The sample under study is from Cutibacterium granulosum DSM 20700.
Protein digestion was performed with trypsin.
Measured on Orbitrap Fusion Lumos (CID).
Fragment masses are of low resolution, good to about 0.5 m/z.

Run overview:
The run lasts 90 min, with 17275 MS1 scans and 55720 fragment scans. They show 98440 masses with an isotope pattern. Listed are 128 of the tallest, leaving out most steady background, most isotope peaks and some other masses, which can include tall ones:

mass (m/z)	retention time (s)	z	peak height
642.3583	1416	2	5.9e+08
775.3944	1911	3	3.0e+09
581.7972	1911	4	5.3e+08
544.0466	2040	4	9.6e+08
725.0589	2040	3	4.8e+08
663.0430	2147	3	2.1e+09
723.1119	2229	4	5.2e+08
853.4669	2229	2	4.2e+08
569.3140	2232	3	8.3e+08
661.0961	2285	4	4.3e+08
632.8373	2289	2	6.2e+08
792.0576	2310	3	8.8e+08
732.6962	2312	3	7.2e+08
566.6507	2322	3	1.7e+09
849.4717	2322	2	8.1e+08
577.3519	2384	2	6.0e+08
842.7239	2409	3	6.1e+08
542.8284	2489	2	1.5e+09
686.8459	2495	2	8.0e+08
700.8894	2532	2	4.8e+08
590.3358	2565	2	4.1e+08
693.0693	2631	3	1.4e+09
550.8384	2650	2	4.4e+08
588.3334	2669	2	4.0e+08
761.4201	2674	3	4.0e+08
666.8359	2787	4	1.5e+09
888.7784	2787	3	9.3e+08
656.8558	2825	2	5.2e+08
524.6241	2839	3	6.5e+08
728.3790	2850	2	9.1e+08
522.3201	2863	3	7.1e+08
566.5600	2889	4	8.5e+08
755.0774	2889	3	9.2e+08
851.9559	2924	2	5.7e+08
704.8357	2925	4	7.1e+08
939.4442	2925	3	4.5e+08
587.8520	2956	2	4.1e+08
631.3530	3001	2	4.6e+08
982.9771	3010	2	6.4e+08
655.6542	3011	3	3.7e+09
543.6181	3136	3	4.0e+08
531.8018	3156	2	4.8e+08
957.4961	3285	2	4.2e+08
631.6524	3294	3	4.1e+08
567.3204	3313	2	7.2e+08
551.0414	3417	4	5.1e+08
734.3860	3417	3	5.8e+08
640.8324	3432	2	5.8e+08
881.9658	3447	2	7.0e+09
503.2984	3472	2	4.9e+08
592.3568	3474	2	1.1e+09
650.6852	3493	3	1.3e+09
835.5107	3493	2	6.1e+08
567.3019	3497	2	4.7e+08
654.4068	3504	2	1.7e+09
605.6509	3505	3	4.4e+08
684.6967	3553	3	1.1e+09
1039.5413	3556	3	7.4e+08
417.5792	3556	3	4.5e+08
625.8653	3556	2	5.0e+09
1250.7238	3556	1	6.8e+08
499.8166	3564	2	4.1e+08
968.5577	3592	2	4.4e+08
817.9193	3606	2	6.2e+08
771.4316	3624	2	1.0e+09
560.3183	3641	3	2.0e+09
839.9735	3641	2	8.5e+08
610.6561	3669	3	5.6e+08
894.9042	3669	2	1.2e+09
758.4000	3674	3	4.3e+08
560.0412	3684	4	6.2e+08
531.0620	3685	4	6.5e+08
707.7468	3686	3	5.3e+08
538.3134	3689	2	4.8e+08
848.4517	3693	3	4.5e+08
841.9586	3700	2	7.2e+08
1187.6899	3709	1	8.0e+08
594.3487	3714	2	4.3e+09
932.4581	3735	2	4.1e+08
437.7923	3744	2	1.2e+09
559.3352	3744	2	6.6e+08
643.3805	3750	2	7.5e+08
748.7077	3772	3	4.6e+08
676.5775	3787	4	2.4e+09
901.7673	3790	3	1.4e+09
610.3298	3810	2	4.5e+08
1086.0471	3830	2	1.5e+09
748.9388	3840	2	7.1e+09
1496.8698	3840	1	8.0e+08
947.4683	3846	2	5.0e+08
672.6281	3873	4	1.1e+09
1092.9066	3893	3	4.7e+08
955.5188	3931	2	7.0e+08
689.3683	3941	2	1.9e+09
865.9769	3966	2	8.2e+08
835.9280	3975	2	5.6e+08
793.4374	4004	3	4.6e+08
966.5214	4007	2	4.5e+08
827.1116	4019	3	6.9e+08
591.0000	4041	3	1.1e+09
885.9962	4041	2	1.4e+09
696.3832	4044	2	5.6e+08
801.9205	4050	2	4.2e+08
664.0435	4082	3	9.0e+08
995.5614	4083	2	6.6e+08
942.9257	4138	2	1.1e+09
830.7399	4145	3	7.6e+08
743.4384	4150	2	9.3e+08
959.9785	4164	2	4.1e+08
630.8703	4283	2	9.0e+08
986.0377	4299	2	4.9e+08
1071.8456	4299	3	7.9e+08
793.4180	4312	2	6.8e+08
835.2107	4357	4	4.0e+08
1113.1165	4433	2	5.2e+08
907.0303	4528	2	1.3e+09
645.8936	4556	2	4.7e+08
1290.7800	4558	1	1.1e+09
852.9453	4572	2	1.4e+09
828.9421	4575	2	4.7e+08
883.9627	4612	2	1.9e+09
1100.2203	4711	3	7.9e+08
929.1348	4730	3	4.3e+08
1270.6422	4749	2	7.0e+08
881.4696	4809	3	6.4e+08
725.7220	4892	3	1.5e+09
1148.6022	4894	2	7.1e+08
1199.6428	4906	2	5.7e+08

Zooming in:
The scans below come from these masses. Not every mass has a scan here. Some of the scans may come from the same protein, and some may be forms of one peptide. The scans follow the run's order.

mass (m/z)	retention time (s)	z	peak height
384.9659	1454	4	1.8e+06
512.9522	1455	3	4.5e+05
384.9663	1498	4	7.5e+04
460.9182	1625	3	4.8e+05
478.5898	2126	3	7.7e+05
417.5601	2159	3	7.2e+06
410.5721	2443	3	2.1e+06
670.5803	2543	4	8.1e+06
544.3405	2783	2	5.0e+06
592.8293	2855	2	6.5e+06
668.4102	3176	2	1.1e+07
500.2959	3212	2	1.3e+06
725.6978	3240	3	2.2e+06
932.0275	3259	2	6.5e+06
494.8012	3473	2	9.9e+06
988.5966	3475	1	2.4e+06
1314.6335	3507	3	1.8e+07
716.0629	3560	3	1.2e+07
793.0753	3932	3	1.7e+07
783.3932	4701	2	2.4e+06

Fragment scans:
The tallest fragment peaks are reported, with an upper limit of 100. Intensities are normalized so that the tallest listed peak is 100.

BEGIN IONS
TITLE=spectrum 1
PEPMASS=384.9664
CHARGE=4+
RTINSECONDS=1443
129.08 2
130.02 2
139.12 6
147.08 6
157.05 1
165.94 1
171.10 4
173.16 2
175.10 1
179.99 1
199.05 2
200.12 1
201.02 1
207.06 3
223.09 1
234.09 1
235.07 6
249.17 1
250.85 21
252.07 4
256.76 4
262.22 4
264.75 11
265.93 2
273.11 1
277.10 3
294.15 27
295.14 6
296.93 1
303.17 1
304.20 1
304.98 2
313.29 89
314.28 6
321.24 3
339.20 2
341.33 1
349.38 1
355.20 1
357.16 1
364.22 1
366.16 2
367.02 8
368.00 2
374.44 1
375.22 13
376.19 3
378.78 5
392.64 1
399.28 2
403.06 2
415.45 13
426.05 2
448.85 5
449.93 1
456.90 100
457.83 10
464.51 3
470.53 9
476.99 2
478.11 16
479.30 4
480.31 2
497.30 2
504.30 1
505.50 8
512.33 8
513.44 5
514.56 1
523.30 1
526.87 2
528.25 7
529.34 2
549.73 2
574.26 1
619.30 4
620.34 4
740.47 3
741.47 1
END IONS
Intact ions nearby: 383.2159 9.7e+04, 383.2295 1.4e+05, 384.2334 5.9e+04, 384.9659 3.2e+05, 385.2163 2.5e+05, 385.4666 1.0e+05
Peaks accounted for: 147.08 y1, 262.22 y2, 375.22 y3, 512.33 y4, 313.29 y5(2+), 740.47 y6, 448.85 y8(2+), 415.45 y11(3+), 294.15 b2, 528.25 b4, 264.75 b4(2+), 456.90 b8(2+), 277.10 b2-17, 376.19 y3+i, 529.34 b4+i, 741.47 y6+i
Plausible peptides:
1. RHPHLGVDLHIDK (prob. 0.99)
From: 4-diphosphocytidyl-2-C-methyl-D-erythritol kinase (ispE, U1GE39)

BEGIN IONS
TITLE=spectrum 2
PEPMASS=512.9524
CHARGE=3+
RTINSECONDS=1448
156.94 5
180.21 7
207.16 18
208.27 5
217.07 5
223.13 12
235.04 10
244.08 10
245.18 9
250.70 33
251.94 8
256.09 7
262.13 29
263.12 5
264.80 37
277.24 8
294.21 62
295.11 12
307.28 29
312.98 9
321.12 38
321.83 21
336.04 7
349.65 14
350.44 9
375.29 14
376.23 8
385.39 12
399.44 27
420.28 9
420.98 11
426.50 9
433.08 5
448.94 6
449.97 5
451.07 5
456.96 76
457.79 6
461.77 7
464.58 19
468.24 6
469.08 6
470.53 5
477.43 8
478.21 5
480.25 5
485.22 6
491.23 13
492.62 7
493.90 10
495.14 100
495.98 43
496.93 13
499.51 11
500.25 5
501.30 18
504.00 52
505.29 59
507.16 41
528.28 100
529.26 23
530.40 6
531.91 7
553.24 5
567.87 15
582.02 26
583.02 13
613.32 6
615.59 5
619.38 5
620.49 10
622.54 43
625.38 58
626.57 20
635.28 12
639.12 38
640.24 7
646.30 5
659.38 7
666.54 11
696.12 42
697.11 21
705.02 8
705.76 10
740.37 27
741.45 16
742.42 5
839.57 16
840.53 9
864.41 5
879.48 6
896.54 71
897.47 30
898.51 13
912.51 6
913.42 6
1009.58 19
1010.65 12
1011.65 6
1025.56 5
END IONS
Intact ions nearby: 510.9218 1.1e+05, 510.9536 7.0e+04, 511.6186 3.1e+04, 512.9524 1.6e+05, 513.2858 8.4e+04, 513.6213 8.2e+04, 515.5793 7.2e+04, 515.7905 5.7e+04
The same neutral mass as scan 1, at another charge and at about the same time. Recurring here: scan 1's b2, b4, b4(2+), b8(2+), y2, y3, y6 and y8(2+).
Peaks accounted for: 262.13 y2, 375.29 y3, 625.38 y5, 740.37 y6, 839.57 y7, 420.28 y7(2+), 896.54 y8, 448.94 y8(2+), 1009.58 y9, 505.29 y9(2+), 622.54 y11(2+), 294.21 b2, 528.28 b4, 264.80 b4(2+), 321.12 b5(2+), 349.65 b6(2+), 399.44 b7(2+), 912.51 b8, 456.96 b8(2+), 1025.56 b9, 582.02 b10(2+), 696.12 b12(2+), 464.58 b12(3+), 879.48 y8-17, 500.25 a4, 507.16 prec-18(3+), 529.26 b4+i, 626.57 y5+i, 741.45 y6+i, 840.53 y7+i, 897.47 y8+i, 1010.65 y9+i
Plausible peptides:
1. RHPHLGVDLHIDK (prob. 0.99)
From: 4-diphosphocytidyl-2-C-methyl-D-erythritol kinase (ispE, U1GE39)

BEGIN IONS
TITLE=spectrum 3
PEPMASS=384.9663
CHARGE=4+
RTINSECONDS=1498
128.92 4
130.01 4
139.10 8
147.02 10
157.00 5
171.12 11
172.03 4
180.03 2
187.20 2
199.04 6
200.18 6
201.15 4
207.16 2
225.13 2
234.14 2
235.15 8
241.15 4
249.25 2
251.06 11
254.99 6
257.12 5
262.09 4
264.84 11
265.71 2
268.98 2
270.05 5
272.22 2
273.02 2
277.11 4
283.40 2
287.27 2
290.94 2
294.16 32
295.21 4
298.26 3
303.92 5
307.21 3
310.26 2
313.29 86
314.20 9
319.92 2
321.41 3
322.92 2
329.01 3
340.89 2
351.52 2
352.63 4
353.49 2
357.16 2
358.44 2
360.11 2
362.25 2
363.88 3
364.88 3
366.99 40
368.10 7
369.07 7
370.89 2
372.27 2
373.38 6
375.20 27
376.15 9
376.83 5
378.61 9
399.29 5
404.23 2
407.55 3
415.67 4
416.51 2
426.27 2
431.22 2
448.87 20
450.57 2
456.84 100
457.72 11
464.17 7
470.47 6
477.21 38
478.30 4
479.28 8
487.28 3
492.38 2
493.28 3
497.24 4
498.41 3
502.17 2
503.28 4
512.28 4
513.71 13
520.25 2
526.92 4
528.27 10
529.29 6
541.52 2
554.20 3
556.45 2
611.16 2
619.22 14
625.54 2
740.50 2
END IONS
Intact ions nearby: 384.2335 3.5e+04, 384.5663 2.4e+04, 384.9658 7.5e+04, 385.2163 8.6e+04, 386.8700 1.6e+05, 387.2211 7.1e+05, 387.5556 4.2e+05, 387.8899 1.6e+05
Same precursor as scan 1. The peaks in common include that scan's b4(2+), b8(2+), y1, y2, y3, y4, y5(2+) and y8(2+).
Peaks accounted for: 147.02 y1, 262.09 y2, 375.20 y3, 512.28 y4, 313.29 y5(2+), 448.87 y8(2+), 294.16 b2, 528.27 b4, 264.84 b4(2+), 456.84 b8(2+), 513.71 b9(2+), 376.15 y3+i
Plausible peptides:
1. RHPHLGVDLHIDK (prob. 0.99)
From: 4-diphosphocytidyl-2-C-methyl-D-erythritol kinase (ispE, U1GE39)

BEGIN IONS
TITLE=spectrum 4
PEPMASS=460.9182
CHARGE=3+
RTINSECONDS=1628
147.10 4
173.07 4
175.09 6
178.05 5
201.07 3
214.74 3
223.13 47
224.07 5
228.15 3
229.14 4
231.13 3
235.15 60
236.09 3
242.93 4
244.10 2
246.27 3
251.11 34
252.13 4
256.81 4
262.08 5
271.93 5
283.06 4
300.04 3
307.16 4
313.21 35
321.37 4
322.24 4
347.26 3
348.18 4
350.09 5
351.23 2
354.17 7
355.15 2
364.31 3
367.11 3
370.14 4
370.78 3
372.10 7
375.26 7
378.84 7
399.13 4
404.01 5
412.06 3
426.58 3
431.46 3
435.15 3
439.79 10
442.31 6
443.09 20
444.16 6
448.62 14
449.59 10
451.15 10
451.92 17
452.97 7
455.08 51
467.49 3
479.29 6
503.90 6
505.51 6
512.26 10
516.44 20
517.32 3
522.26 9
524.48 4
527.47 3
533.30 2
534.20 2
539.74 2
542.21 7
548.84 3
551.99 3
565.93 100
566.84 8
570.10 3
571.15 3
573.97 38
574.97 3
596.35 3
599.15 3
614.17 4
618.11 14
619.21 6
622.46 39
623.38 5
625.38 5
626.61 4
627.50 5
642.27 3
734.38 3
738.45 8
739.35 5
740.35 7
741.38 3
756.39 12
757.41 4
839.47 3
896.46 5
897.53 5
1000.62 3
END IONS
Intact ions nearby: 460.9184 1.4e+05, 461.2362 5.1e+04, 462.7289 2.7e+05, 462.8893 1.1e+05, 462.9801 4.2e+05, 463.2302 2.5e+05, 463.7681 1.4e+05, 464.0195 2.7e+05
Relative to scan 2, the neutral mass is about 156.10 Da lighter. Recurring here: that scan's y2, y3, y5, y6, y7, y8, y8(2+) and y11(2+). Moved by the same mass, divided by the ion's charge: scan 2's b4 to 372.10 (b3 here), b8 to 756.39 (b7 here), b12(2+) to 618.11 (b11(2+) here).
Peaks accounted for: 147.10 y1, 262.08 y2, 375.26 y3, 512.26 y4, 625.38 y5, 313.21 y5(2+), 740.35 y6, 839.47 y7, 896.46 y8, 448.62 y8(2+), 573.97 y10(2+), 622.46 y11(2+), 235.15 b2, 372.10 b3, 542.21 b5, 756.39 b7, 618.11 b11(2+), 439.79 y8-18(2+), 354.17 b3-18, 738.45 b7-18, 455.08 prec-18(3+), 355.15 b3-18+i, 739.35 b7-18+i, 741.38 y6+i, 757.41 b7+i
Plausible peptides:
1. HPHLGVDLHIDK (prob. 0.99)
From: 4-diphosphocytidyl-2-C-methyl-D-erythritol kinase (ispE, U1GE39)

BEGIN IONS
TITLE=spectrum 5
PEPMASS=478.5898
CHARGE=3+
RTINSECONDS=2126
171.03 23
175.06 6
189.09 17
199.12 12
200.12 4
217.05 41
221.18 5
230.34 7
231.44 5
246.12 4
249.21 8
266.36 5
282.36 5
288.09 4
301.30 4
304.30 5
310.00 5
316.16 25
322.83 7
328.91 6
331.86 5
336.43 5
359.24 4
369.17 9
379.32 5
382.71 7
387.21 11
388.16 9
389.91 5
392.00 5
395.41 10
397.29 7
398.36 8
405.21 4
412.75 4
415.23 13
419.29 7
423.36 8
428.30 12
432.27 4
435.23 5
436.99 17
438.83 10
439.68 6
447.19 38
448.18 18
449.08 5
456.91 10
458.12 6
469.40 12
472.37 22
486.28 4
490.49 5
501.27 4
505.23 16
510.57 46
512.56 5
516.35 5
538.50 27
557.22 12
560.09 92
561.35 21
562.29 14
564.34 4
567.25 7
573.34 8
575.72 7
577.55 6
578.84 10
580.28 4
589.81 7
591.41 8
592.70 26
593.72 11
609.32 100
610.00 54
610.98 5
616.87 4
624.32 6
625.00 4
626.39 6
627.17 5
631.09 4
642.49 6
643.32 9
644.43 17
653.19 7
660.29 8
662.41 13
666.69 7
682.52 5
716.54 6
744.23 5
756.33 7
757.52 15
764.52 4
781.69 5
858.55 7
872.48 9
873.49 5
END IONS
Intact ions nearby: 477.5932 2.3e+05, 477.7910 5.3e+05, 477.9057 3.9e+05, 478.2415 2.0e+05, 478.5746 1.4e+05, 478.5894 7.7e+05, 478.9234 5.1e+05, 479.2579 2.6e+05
Peaks accounted for: 175.06 y1, 764.52 y6, 510.57 y9(2+), 560.09 y10(2+), 609.32 y11(2+), 217.05 b2, 316.16 b3, 415.23 b4, 486.28 b5, 557.22 b6, 199.12 b2-18, 189.09 a2, 387.21 a4
Plausible peptides:
1. TDVVAAIVEHSHR (prob. 0.99)
From: Multidrug transporter (H641_05295, U1GF73)

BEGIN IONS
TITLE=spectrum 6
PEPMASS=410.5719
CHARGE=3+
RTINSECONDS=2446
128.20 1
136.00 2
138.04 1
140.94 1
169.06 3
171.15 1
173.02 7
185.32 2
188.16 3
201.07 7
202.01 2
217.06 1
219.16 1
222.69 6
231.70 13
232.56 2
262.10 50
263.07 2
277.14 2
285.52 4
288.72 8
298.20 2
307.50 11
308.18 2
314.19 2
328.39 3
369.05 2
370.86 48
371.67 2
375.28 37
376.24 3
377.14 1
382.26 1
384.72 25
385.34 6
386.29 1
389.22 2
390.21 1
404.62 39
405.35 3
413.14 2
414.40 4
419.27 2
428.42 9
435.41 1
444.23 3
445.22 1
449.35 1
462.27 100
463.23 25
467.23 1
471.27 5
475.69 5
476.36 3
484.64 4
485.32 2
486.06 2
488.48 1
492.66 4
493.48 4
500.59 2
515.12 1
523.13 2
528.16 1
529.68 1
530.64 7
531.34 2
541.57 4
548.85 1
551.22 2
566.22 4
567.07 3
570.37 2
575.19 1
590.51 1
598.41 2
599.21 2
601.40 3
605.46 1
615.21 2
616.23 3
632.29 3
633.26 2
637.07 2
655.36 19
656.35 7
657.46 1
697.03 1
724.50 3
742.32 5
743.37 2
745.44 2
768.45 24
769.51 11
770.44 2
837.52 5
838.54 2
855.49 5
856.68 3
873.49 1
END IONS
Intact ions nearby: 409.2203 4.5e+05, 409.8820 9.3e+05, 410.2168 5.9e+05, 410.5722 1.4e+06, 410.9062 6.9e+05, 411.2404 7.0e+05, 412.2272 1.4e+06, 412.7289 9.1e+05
Peaks accounted for: 262.10 y2, 375.28 y3, 188.16 y3(2+), 462.27 y4, 231.70 y4(2+), 632.29 y6, 598.41 b5, 655.36 b6, 328.39 b6(2+), 768.45 b7, 384.72 b7(2+), 855.49 b8, 428.42 b8(2+), 444.23 y4-18, 837.52 b8-18, 404.62 prec-18(3+), 376.24 y3+i, 445.22 y4-18+i, 463.23 y4+i, 656.35 b6+i, 769.51 b7+i, 838.54 b8-18+i, 856.68 b8+i
Plausible peptides:
1. LAHLYGLSLSR (prob. 0.98)
From: Multidrug transporter (H641_05295, U1GF73)

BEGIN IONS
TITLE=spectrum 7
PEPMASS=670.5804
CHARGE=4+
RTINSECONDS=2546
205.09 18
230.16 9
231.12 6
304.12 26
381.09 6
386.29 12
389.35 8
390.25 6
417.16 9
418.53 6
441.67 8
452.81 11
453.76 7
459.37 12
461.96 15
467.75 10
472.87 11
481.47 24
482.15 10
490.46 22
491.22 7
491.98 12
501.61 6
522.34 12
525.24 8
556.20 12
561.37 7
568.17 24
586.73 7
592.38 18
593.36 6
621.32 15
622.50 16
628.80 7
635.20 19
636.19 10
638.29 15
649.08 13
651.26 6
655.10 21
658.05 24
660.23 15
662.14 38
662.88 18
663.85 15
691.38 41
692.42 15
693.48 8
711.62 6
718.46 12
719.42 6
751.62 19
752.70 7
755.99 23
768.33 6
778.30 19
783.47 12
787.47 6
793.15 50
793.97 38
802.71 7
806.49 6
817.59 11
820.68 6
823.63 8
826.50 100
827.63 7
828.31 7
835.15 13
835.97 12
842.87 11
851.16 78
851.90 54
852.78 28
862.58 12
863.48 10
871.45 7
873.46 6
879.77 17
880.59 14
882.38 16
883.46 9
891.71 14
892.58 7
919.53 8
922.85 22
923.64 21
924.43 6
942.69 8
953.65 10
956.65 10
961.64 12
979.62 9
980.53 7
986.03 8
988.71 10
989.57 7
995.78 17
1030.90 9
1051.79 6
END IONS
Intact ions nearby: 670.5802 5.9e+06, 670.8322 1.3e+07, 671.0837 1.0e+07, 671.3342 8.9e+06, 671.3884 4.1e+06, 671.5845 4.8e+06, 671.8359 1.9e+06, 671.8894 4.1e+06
Peaks accounted for: 882.38 y8, 622.50 y11(2+), 851.16 y15(2+), 879.77 y16(2+), 592.38 b7, 691.38 b8, 778.30 b9, 461.96 b11(2+), 979.62 b12, 490.46 b12(2+), 768.33 y7-17, 593.36 b7+i, 692.42 b8+i, 883.46 y8+i, 980.53 b12+i
Plausible peptides:
1. AGAHAALVSGSGPTC[Carbamidomethyl]VFLTPDESAAHR (prob. 0.99)
From: 4-diphosphocytidyl-2-C-methyl-D-erythritol kinase (ispE, U1GE39)

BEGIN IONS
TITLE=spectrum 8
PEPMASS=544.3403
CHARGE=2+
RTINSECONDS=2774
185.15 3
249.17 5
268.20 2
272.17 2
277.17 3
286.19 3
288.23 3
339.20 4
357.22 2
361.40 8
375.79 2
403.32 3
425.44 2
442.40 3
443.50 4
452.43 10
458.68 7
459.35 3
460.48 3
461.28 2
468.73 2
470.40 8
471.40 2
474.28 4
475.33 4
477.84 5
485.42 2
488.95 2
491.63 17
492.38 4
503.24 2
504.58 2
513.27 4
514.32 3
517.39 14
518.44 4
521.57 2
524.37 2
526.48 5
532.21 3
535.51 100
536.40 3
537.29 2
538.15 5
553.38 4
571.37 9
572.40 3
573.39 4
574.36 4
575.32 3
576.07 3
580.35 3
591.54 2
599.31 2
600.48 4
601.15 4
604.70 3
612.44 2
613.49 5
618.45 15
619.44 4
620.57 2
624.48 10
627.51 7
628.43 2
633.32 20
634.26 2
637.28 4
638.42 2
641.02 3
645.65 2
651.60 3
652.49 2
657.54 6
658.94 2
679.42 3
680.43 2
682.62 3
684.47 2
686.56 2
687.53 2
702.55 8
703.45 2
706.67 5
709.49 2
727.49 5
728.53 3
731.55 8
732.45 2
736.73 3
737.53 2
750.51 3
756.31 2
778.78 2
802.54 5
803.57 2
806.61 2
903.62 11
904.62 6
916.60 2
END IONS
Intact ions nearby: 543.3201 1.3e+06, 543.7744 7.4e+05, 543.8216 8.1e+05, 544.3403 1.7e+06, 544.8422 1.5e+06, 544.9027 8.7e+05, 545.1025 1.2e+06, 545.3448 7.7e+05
Peaks accounted for: 361.40 y3, 517.39 y5, 618.45 y6, 731.55 y7, 802.54 y8, 903.62 y9, 185.15 b2, 286.19 b3, 357.22 b4, 470.40 b5, 571.37 b6, 727.49 b8, 268.20 b3-18, 339.20 b4-18, 553.38 b6-18, 709.49 b8-18, 452.43 y9(2+) or b5-18, 535.51 prec-18(2+), 471.40 b5+i, 518.44 y5+i, 572.40 b6+i, 619.44 y6+i, 728.53 b8+i, 732.45 y7+i, 803.57 y8+i, 904.62 y9+i
Plausible peptides:
1. ALTALTGVTIK (prob. 0.99)
From: ATP-dependent helicase (L860_07970, A0A9X5LTX7)

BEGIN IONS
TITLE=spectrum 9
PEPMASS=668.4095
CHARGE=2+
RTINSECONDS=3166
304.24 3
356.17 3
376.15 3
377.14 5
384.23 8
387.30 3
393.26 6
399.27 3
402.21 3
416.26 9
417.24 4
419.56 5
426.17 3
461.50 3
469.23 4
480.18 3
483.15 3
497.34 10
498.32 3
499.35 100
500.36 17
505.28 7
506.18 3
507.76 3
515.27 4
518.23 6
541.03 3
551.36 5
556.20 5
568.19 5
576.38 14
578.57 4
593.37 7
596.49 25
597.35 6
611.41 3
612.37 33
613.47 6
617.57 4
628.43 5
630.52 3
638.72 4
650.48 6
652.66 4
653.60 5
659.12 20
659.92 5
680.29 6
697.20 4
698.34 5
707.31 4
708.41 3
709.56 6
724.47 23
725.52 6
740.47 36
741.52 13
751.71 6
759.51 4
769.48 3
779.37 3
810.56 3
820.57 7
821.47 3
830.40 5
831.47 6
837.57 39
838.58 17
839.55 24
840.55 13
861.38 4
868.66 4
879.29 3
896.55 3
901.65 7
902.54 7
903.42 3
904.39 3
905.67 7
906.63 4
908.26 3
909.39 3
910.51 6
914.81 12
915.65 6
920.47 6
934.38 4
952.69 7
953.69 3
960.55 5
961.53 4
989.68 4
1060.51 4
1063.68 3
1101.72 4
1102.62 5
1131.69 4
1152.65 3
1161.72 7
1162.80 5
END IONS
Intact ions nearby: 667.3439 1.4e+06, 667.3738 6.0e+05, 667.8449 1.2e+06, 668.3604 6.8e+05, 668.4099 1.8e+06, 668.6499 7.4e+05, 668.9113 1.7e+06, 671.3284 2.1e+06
Peaks accounted for: 402.21 y3, 499.35 y4, 612.37 y5, 740.47 y6, 839.55 y7, 952.69 y8, 576.38 y10(2+), 497.34 b5, 596.49 b6, 724.47 b7, 837.57 b8, 1161.72 b11, 1063.68 y9-17, 820.57 b8-17, 498.32 b5+i, 500.36 y4+i, 597.35 b6+i, 613.47 y5+i, 725.52 b7+i, 741.52 y6+i, 821.47 b8-17+i, 838.58 b8+i, 840.55 y7+i, 953.69 y8+i, 1162.80 b11+i
Plausible peptides:
1. IAAQLVQLPQVR (prob. 0.99)
From: 4-diphosphocytidyl-2-C-methyl-D-erythritol kinase (ispE, U1GE39)

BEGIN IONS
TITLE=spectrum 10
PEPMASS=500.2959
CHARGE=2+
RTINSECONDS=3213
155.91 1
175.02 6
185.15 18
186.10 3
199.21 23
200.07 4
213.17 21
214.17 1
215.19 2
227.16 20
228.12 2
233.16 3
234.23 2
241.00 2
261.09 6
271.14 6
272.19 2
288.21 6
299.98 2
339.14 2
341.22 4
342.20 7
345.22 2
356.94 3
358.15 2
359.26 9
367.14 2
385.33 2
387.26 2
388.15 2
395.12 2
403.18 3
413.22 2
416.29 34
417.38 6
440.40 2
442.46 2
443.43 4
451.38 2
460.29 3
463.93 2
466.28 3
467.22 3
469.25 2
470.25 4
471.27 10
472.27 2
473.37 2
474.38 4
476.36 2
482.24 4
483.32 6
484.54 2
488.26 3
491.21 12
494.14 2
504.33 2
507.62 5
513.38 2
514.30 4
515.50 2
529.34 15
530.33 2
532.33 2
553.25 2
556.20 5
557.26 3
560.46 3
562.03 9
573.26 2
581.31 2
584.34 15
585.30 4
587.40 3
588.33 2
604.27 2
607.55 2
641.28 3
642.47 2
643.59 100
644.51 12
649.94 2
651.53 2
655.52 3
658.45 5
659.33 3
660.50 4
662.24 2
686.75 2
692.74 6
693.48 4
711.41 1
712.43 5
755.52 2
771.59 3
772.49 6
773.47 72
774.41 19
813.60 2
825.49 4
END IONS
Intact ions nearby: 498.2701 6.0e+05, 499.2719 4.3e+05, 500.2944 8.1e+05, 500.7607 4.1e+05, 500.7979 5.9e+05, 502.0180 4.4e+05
Peaks accounted for: 288.21 y2, 359.26 y3, 416.29 y4, 529.34 y5, 658.45 y6, 773.47 y7, 227.16 b2, 471.27 b4, 584.34 b5, 712.43 b7, 825.49 b8, 271.14 y2-17, 341.22 y3-18, 199.21 a2, 491.21 prec-18(2+), 417.38 y4+i, 472.27 b4+i, 530.33 y5+i, 585.30 b5+i, 659.33 y6+i, 774.41 y7+i
Plausible peptides:
1. LLDELGALR (prob. 0.99)
From: ATP-dependent helicase (L860_07970, A0A9X5LTX7)

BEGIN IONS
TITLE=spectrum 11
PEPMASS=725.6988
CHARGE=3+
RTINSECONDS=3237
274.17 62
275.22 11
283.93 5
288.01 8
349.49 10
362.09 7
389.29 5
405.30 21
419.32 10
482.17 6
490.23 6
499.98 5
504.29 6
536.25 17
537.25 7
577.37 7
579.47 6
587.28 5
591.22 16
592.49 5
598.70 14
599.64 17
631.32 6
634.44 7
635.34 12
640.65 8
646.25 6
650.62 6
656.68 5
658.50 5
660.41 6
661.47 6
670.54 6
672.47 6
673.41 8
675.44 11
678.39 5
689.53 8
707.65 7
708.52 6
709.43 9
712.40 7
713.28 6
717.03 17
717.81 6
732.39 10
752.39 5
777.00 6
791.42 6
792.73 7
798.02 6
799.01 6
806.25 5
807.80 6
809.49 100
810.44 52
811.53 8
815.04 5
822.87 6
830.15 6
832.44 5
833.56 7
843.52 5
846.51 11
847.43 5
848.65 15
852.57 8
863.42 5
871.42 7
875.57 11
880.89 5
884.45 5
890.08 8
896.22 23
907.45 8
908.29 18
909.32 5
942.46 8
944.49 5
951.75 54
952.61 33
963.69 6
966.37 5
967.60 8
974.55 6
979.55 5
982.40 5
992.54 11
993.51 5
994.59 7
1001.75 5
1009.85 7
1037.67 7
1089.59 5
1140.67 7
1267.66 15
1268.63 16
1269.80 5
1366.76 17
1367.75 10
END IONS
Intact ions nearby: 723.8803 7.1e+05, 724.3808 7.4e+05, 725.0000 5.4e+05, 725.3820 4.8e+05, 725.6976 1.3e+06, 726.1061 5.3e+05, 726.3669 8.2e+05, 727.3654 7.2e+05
Peaks accounted for: 274.17 y2, 389.29 y3, 712.40 y6, 809.49 y7, 405.30 y7(2+), 979.55 y9, 592.49 y11(2+), 843.52 y15(2+), 419.32 b4, 490.23 b5, 591.22 b6, 678.39 b7, 992.54 b9, 598.70 b11(2+), 1267.66 b12, 1366.76 b13, 732.39 b14(2+), 951.75 b18(2+), 660.41 b7-18, 846.51 b8-18, 974.55 b9-18, 942.46 b18-18(2+), 810.44 y7+i, 993.51 b9+i, 1367.75 b13+i
Plausible peptides:
1. [Gln->pyro-Glu]-QIHGATSWQFGAVPSHVDVR (prob. 0.99)
From: ATP-dependent helicase (L860_07970, A0A9X5LTX7)

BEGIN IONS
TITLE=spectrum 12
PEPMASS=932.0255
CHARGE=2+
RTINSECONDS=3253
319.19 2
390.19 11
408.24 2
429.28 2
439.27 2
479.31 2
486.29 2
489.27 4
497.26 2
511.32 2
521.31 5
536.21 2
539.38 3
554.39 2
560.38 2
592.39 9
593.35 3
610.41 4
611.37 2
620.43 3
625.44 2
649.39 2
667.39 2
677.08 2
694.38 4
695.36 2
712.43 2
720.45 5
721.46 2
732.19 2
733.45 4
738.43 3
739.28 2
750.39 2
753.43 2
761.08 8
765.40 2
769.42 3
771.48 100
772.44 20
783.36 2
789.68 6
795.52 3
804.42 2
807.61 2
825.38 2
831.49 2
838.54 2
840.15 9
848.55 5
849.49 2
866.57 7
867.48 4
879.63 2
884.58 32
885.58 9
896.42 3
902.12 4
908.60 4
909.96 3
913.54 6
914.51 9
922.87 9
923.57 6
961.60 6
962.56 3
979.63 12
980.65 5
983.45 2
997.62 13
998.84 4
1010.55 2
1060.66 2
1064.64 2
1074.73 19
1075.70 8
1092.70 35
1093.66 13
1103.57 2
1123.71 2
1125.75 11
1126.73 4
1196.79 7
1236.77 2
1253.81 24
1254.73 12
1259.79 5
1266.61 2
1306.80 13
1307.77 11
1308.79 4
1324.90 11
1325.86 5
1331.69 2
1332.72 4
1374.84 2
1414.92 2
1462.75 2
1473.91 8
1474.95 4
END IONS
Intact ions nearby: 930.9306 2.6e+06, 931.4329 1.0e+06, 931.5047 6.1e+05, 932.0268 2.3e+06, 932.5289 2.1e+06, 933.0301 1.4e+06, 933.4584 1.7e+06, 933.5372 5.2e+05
Peaks accounted for: 390.19 y4, 489.27 y5, 560.38 y6, 771.48 y8, 884.58 y9, 997.62 y10, 1125.75 y11, 1196.79 y12, 1253.81 y13, 1324.90 y14, 761.08 y16(2+), 840.15 y18(2+), 539.38 b6, 610.41 b7, 738.43 b9, 979.63 b11, 1092.70 b12, 1374.84 b15, 1473.91 b16, 753.43 y8-18, 1306.80 y14-18, 521.31 b6-18, 592.39 b7-18, 649.39 b8-18, 720.45 b9-18, 848.55 b10-18, 961.60 b11-18, 1074.73 b12-18, 511.32 a6, 922.87 prec-18(2+), 593.35 b7-18+i, 611.37 b7+i, 721.46 b9-18+i, 739.28 b9+i, 772.44 y8+i, 885.58 y9+i, 1093.66 b12+i, 1126.73 y11+i, 1254.73 y13+i, 1325.86 y14+i, 1474.95 b16+i
Plausible peptides:
1. IATGPVAGAQLLPNAVGSAR (prob. 0.99)
From: 4-diphosphocytidyl-2-C-methyl-D-erythritol kinase (ispE, U1GE39)

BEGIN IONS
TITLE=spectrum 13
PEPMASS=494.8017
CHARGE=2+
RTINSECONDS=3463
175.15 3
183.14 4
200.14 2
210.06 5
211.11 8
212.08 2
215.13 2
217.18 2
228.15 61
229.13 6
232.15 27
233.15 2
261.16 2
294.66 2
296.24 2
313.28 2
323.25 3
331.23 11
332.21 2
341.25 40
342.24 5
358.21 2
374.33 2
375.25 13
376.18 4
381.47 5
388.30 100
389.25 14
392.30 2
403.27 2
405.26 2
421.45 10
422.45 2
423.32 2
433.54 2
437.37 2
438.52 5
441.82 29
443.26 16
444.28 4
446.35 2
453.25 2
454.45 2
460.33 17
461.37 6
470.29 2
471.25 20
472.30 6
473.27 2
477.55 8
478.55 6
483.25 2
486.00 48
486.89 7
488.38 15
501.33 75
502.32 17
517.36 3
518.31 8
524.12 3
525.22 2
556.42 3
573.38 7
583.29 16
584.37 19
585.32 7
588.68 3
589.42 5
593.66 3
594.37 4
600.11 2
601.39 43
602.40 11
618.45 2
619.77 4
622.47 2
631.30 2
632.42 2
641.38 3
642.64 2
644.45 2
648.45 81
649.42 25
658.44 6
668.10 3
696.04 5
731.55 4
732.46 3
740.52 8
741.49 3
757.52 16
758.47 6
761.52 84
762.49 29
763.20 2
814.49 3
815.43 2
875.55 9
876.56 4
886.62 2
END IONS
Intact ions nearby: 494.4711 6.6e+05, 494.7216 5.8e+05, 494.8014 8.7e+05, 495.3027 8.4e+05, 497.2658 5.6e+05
Peaks accounted for: 175.15 y1, 232.15 y2, 331.23 y3, 388.30 y4, 501.33 y5, 648.45 y6, 761.52 y7, 875.55 y8, 228.15 b2, 341.25 b3, 488.38 b4, 601.39 b5, 658.44 b6, 757.52 b7, 814.49 b8, 210.06 b2-18, 211.11 b2-17, 323.25 b3-18, 471.25 b4-17, 583.29 b5-18, 584.37 b5-17, 641.38 b6-17, 740.52 b7-17, 200.14 a2, 460.33 a4, 486.00 prec-18(2+), 389.25 y4+i, 472.30 b4-17+i, 502.32 y5+i, 585.32 b5-17+i, 602.40 b5+i, 649.42 y6+i, 741.49 b7-17+i, 758.47 b7+i, 762.49 y7+i, 815.43 b8+i, 876.56 y8+i
Plausible peptides:
1. INLFLGVGR (prob. 0.99)
From: 4-diphosphocytidyl-2-C-methyl-D-erythritol kinase (ispE, U1GE39)

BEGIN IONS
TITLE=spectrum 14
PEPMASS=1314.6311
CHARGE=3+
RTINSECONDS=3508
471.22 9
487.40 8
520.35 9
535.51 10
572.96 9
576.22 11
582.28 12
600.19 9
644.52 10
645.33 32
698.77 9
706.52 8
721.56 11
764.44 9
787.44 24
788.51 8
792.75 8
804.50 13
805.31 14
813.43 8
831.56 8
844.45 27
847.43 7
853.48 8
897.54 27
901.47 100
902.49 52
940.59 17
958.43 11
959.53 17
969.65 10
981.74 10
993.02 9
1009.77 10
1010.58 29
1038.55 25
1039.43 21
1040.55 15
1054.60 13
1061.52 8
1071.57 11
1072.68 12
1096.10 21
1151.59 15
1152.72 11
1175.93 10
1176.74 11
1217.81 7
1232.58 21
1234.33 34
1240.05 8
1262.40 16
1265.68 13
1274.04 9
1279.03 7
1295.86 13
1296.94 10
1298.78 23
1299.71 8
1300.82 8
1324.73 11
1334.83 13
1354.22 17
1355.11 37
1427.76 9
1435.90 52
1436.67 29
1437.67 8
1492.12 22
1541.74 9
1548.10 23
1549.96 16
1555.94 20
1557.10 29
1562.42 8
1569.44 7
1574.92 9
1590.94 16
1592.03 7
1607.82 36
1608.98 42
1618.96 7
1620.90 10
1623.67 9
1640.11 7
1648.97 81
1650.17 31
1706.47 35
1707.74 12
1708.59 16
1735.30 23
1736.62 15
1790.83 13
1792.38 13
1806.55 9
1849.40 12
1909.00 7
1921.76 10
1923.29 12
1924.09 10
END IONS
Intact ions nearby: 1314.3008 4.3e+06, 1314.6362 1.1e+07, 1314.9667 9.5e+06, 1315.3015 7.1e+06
Peaks accounted for: nothing assigned
Plausible peptides: unknown

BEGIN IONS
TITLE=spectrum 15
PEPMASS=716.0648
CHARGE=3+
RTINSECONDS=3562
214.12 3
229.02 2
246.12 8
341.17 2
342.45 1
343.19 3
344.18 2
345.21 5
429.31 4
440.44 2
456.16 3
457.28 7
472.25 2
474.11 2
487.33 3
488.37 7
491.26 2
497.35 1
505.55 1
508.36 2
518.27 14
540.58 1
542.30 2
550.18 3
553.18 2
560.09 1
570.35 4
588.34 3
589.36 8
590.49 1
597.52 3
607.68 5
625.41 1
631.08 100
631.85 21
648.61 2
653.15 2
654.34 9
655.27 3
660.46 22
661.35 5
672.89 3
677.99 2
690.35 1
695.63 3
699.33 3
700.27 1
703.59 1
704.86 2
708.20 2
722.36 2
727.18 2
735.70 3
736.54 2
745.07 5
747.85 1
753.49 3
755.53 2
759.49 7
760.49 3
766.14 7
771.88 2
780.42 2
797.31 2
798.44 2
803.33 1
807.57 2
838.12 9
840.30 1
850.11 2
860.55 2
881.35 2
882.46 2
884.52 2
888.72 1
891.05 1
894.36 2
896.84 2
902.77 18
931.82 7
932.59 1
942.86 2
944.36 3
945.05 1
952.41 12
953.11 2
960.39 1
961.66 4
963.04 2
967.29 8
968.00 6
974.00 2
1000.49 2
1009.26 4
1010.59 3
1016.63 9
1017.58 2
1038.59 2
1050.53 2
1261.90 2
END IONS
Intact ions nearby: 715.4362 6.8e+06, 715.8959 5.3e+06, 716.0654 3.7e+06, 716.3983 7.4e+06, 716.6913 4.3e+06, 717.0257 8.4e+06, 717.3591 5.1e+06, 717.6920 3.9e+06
Peaks accounted for: 654.34 y6, 753.49 y7, 1010.59 y9, 967.29 y17(2+), 1016.63 y18(2+), 214.12 b2, 655.27 y6+i
Plausible peptides:
1. NVAAIRPEWVEQVGSHLLK (prob. 0.90)
From: ATP-dependent helicase (L860_07970, A0A9X5LTX7)

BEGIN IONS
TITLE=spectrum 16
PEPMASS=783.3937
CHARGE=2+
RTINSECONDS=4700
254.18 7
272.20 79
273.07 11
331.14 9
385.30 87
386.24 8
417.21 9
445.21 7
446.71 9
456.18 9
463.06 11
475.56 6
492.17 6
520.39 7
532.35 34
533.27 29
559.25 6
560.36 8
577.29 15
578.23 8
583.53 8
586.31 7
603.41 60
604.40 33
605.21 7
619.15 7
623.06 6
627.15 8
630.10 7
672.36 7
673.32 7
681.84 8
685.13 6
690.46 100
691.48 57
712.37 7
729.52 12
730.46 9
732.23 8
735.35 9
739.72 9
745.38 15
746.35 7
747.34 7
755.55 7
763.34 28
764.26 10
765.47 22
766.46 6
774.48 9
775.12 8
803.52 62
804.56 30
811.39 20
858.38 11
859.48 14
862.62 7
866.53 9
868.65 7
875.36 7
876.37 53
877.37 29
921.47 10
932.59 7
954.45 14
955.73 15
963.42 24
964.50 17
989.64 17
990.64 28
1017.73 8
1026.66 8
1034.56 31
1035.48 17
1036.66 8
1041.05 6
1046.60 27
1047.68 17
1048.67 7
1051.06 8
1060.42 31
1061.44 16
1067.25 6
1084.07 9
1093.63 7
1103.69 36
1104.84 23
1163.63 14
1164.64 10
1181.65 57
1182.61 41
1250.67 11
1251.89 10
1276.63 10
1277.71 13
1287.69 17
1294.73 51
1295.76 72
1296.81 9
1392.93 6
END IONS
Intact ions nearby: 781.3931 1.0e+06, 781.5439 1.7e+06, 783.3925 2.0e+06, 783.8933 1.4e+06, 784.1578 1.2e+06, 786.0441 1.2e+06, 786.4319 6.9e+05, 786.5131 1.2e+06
Peaks accounted for: 272.20 y2, 385.30 y3, 532.35 y4, 603.41 y5, 690.46 y6, 803.52 y7, 989.64 y8, 1046.60 y9, 1103.69 y10, 1250.67 y11, 520.39 b5, 577.29 b6, 763.34 b7, 876.37 b8, 963.42 b9, 1034.56 b10, 1181.65 b11, 1294.73 b12, 254.18 y2-18, 586.31 y5-17, 672.36 y6-18, 445.21 b4-18, 559.25 b6-18, 745.38 b7-18, 858.38 b8-18, 1163.63 b11-18, 1276.63 b12-18, 492.17 a5, 735.35 a7, 774.48 prec-18(2+), 386.24 y3+i, 578.23 b6+i, 691.48 y6+i, 746.35 b7-18+i, 764.26 b7+i, 804.56 y7+i, 877.37 b8+i, 964.50 b9+i, 1035.48 b10+i, 1047.68 y9+i, 1104.84 y10+i, 1164.64 b11-18+i, 1182.61 b11+i
Plausible peptides:
1. GEEFGGWLSAFLPR (prob. 0.99)
From: Multidrug transporter (H641_05295, U1GF73)

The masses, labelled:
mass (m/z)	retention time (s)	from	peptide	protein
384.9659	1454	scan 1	RHPHLGVDLHIDK	ispE
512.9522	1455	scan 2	RHPHLGVDLHIDK	ispE
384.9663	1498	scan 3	RHPHLGVDLHIDK	ispE
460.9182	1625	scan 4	HPHLGVDLHIDK	ispE
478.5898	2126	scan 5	TDVVAAIVEHSHR	Multidrug transporter (U1GF73)
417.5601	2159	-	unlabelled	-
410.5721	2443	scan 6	LAHLYGLSLSR	Multidrug transporter (U1GF73)
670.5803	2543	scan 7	AGAHAALVSGSGPTC[Carbamidomethyl]VFLTPDESAAHR	ispE
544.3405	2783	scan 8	ALTALTGVTIK	ATP-dependent helicase (A0A9X5LTX7)
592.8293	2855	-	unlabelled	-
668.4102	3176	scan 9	IAAQLVQLPQVR	ispE
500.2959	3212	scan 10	LLDELGALR	ATP-dependent helicase (A0A9X5LTX7)
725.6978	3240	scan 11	[Gln->pyro-Glu]-QIHGATSWQFGAVPSHVDVR	ATP-dependent helicase (A0A9X5LTX7)
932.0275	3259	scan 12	IATGPVAGAQLLPNAVGSAR	ispE
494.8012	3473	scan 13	INLFLGVGR	ispE
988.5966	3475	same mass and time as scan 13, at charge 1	INLFLGVGR	ispE
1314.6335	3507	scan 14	unlabelled	-
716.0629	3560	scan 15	NVAAIRPEWVEQVGSHLLK	ATP-dependent helicase (A0A9X5LTX7)
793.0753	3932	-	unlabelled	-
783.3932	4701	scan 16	GEEFGGWLSAFLPR	Multidrug transporter (U1GF73)

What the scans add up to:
- Scans 1, 2, 3, 4, 7, 9, 12 and 13: 6 peptides of 4-diphosphocytidyl-2-C-methyl-D-erythritol kinase (ispE, U1GE39). These scans cover residues 18-26, 90-102, 251-289 and 293-312 of its 319 residues.
- Scans 5, 6 and 16: 3 peptides of Multidrug transporter (H641_05295, U1GF73). These scans cover residues 234-246, 286-299 and 321-331 of its 396 residues.
- Scans 8, 10, 11 and 15: 4 peptides of ATP-dependent helicase (L860_07970, A0A9X5LTX7). These scans cover residues 414-422, 743-761, 1006-1016 and 1092-1111 of its 1380 residues.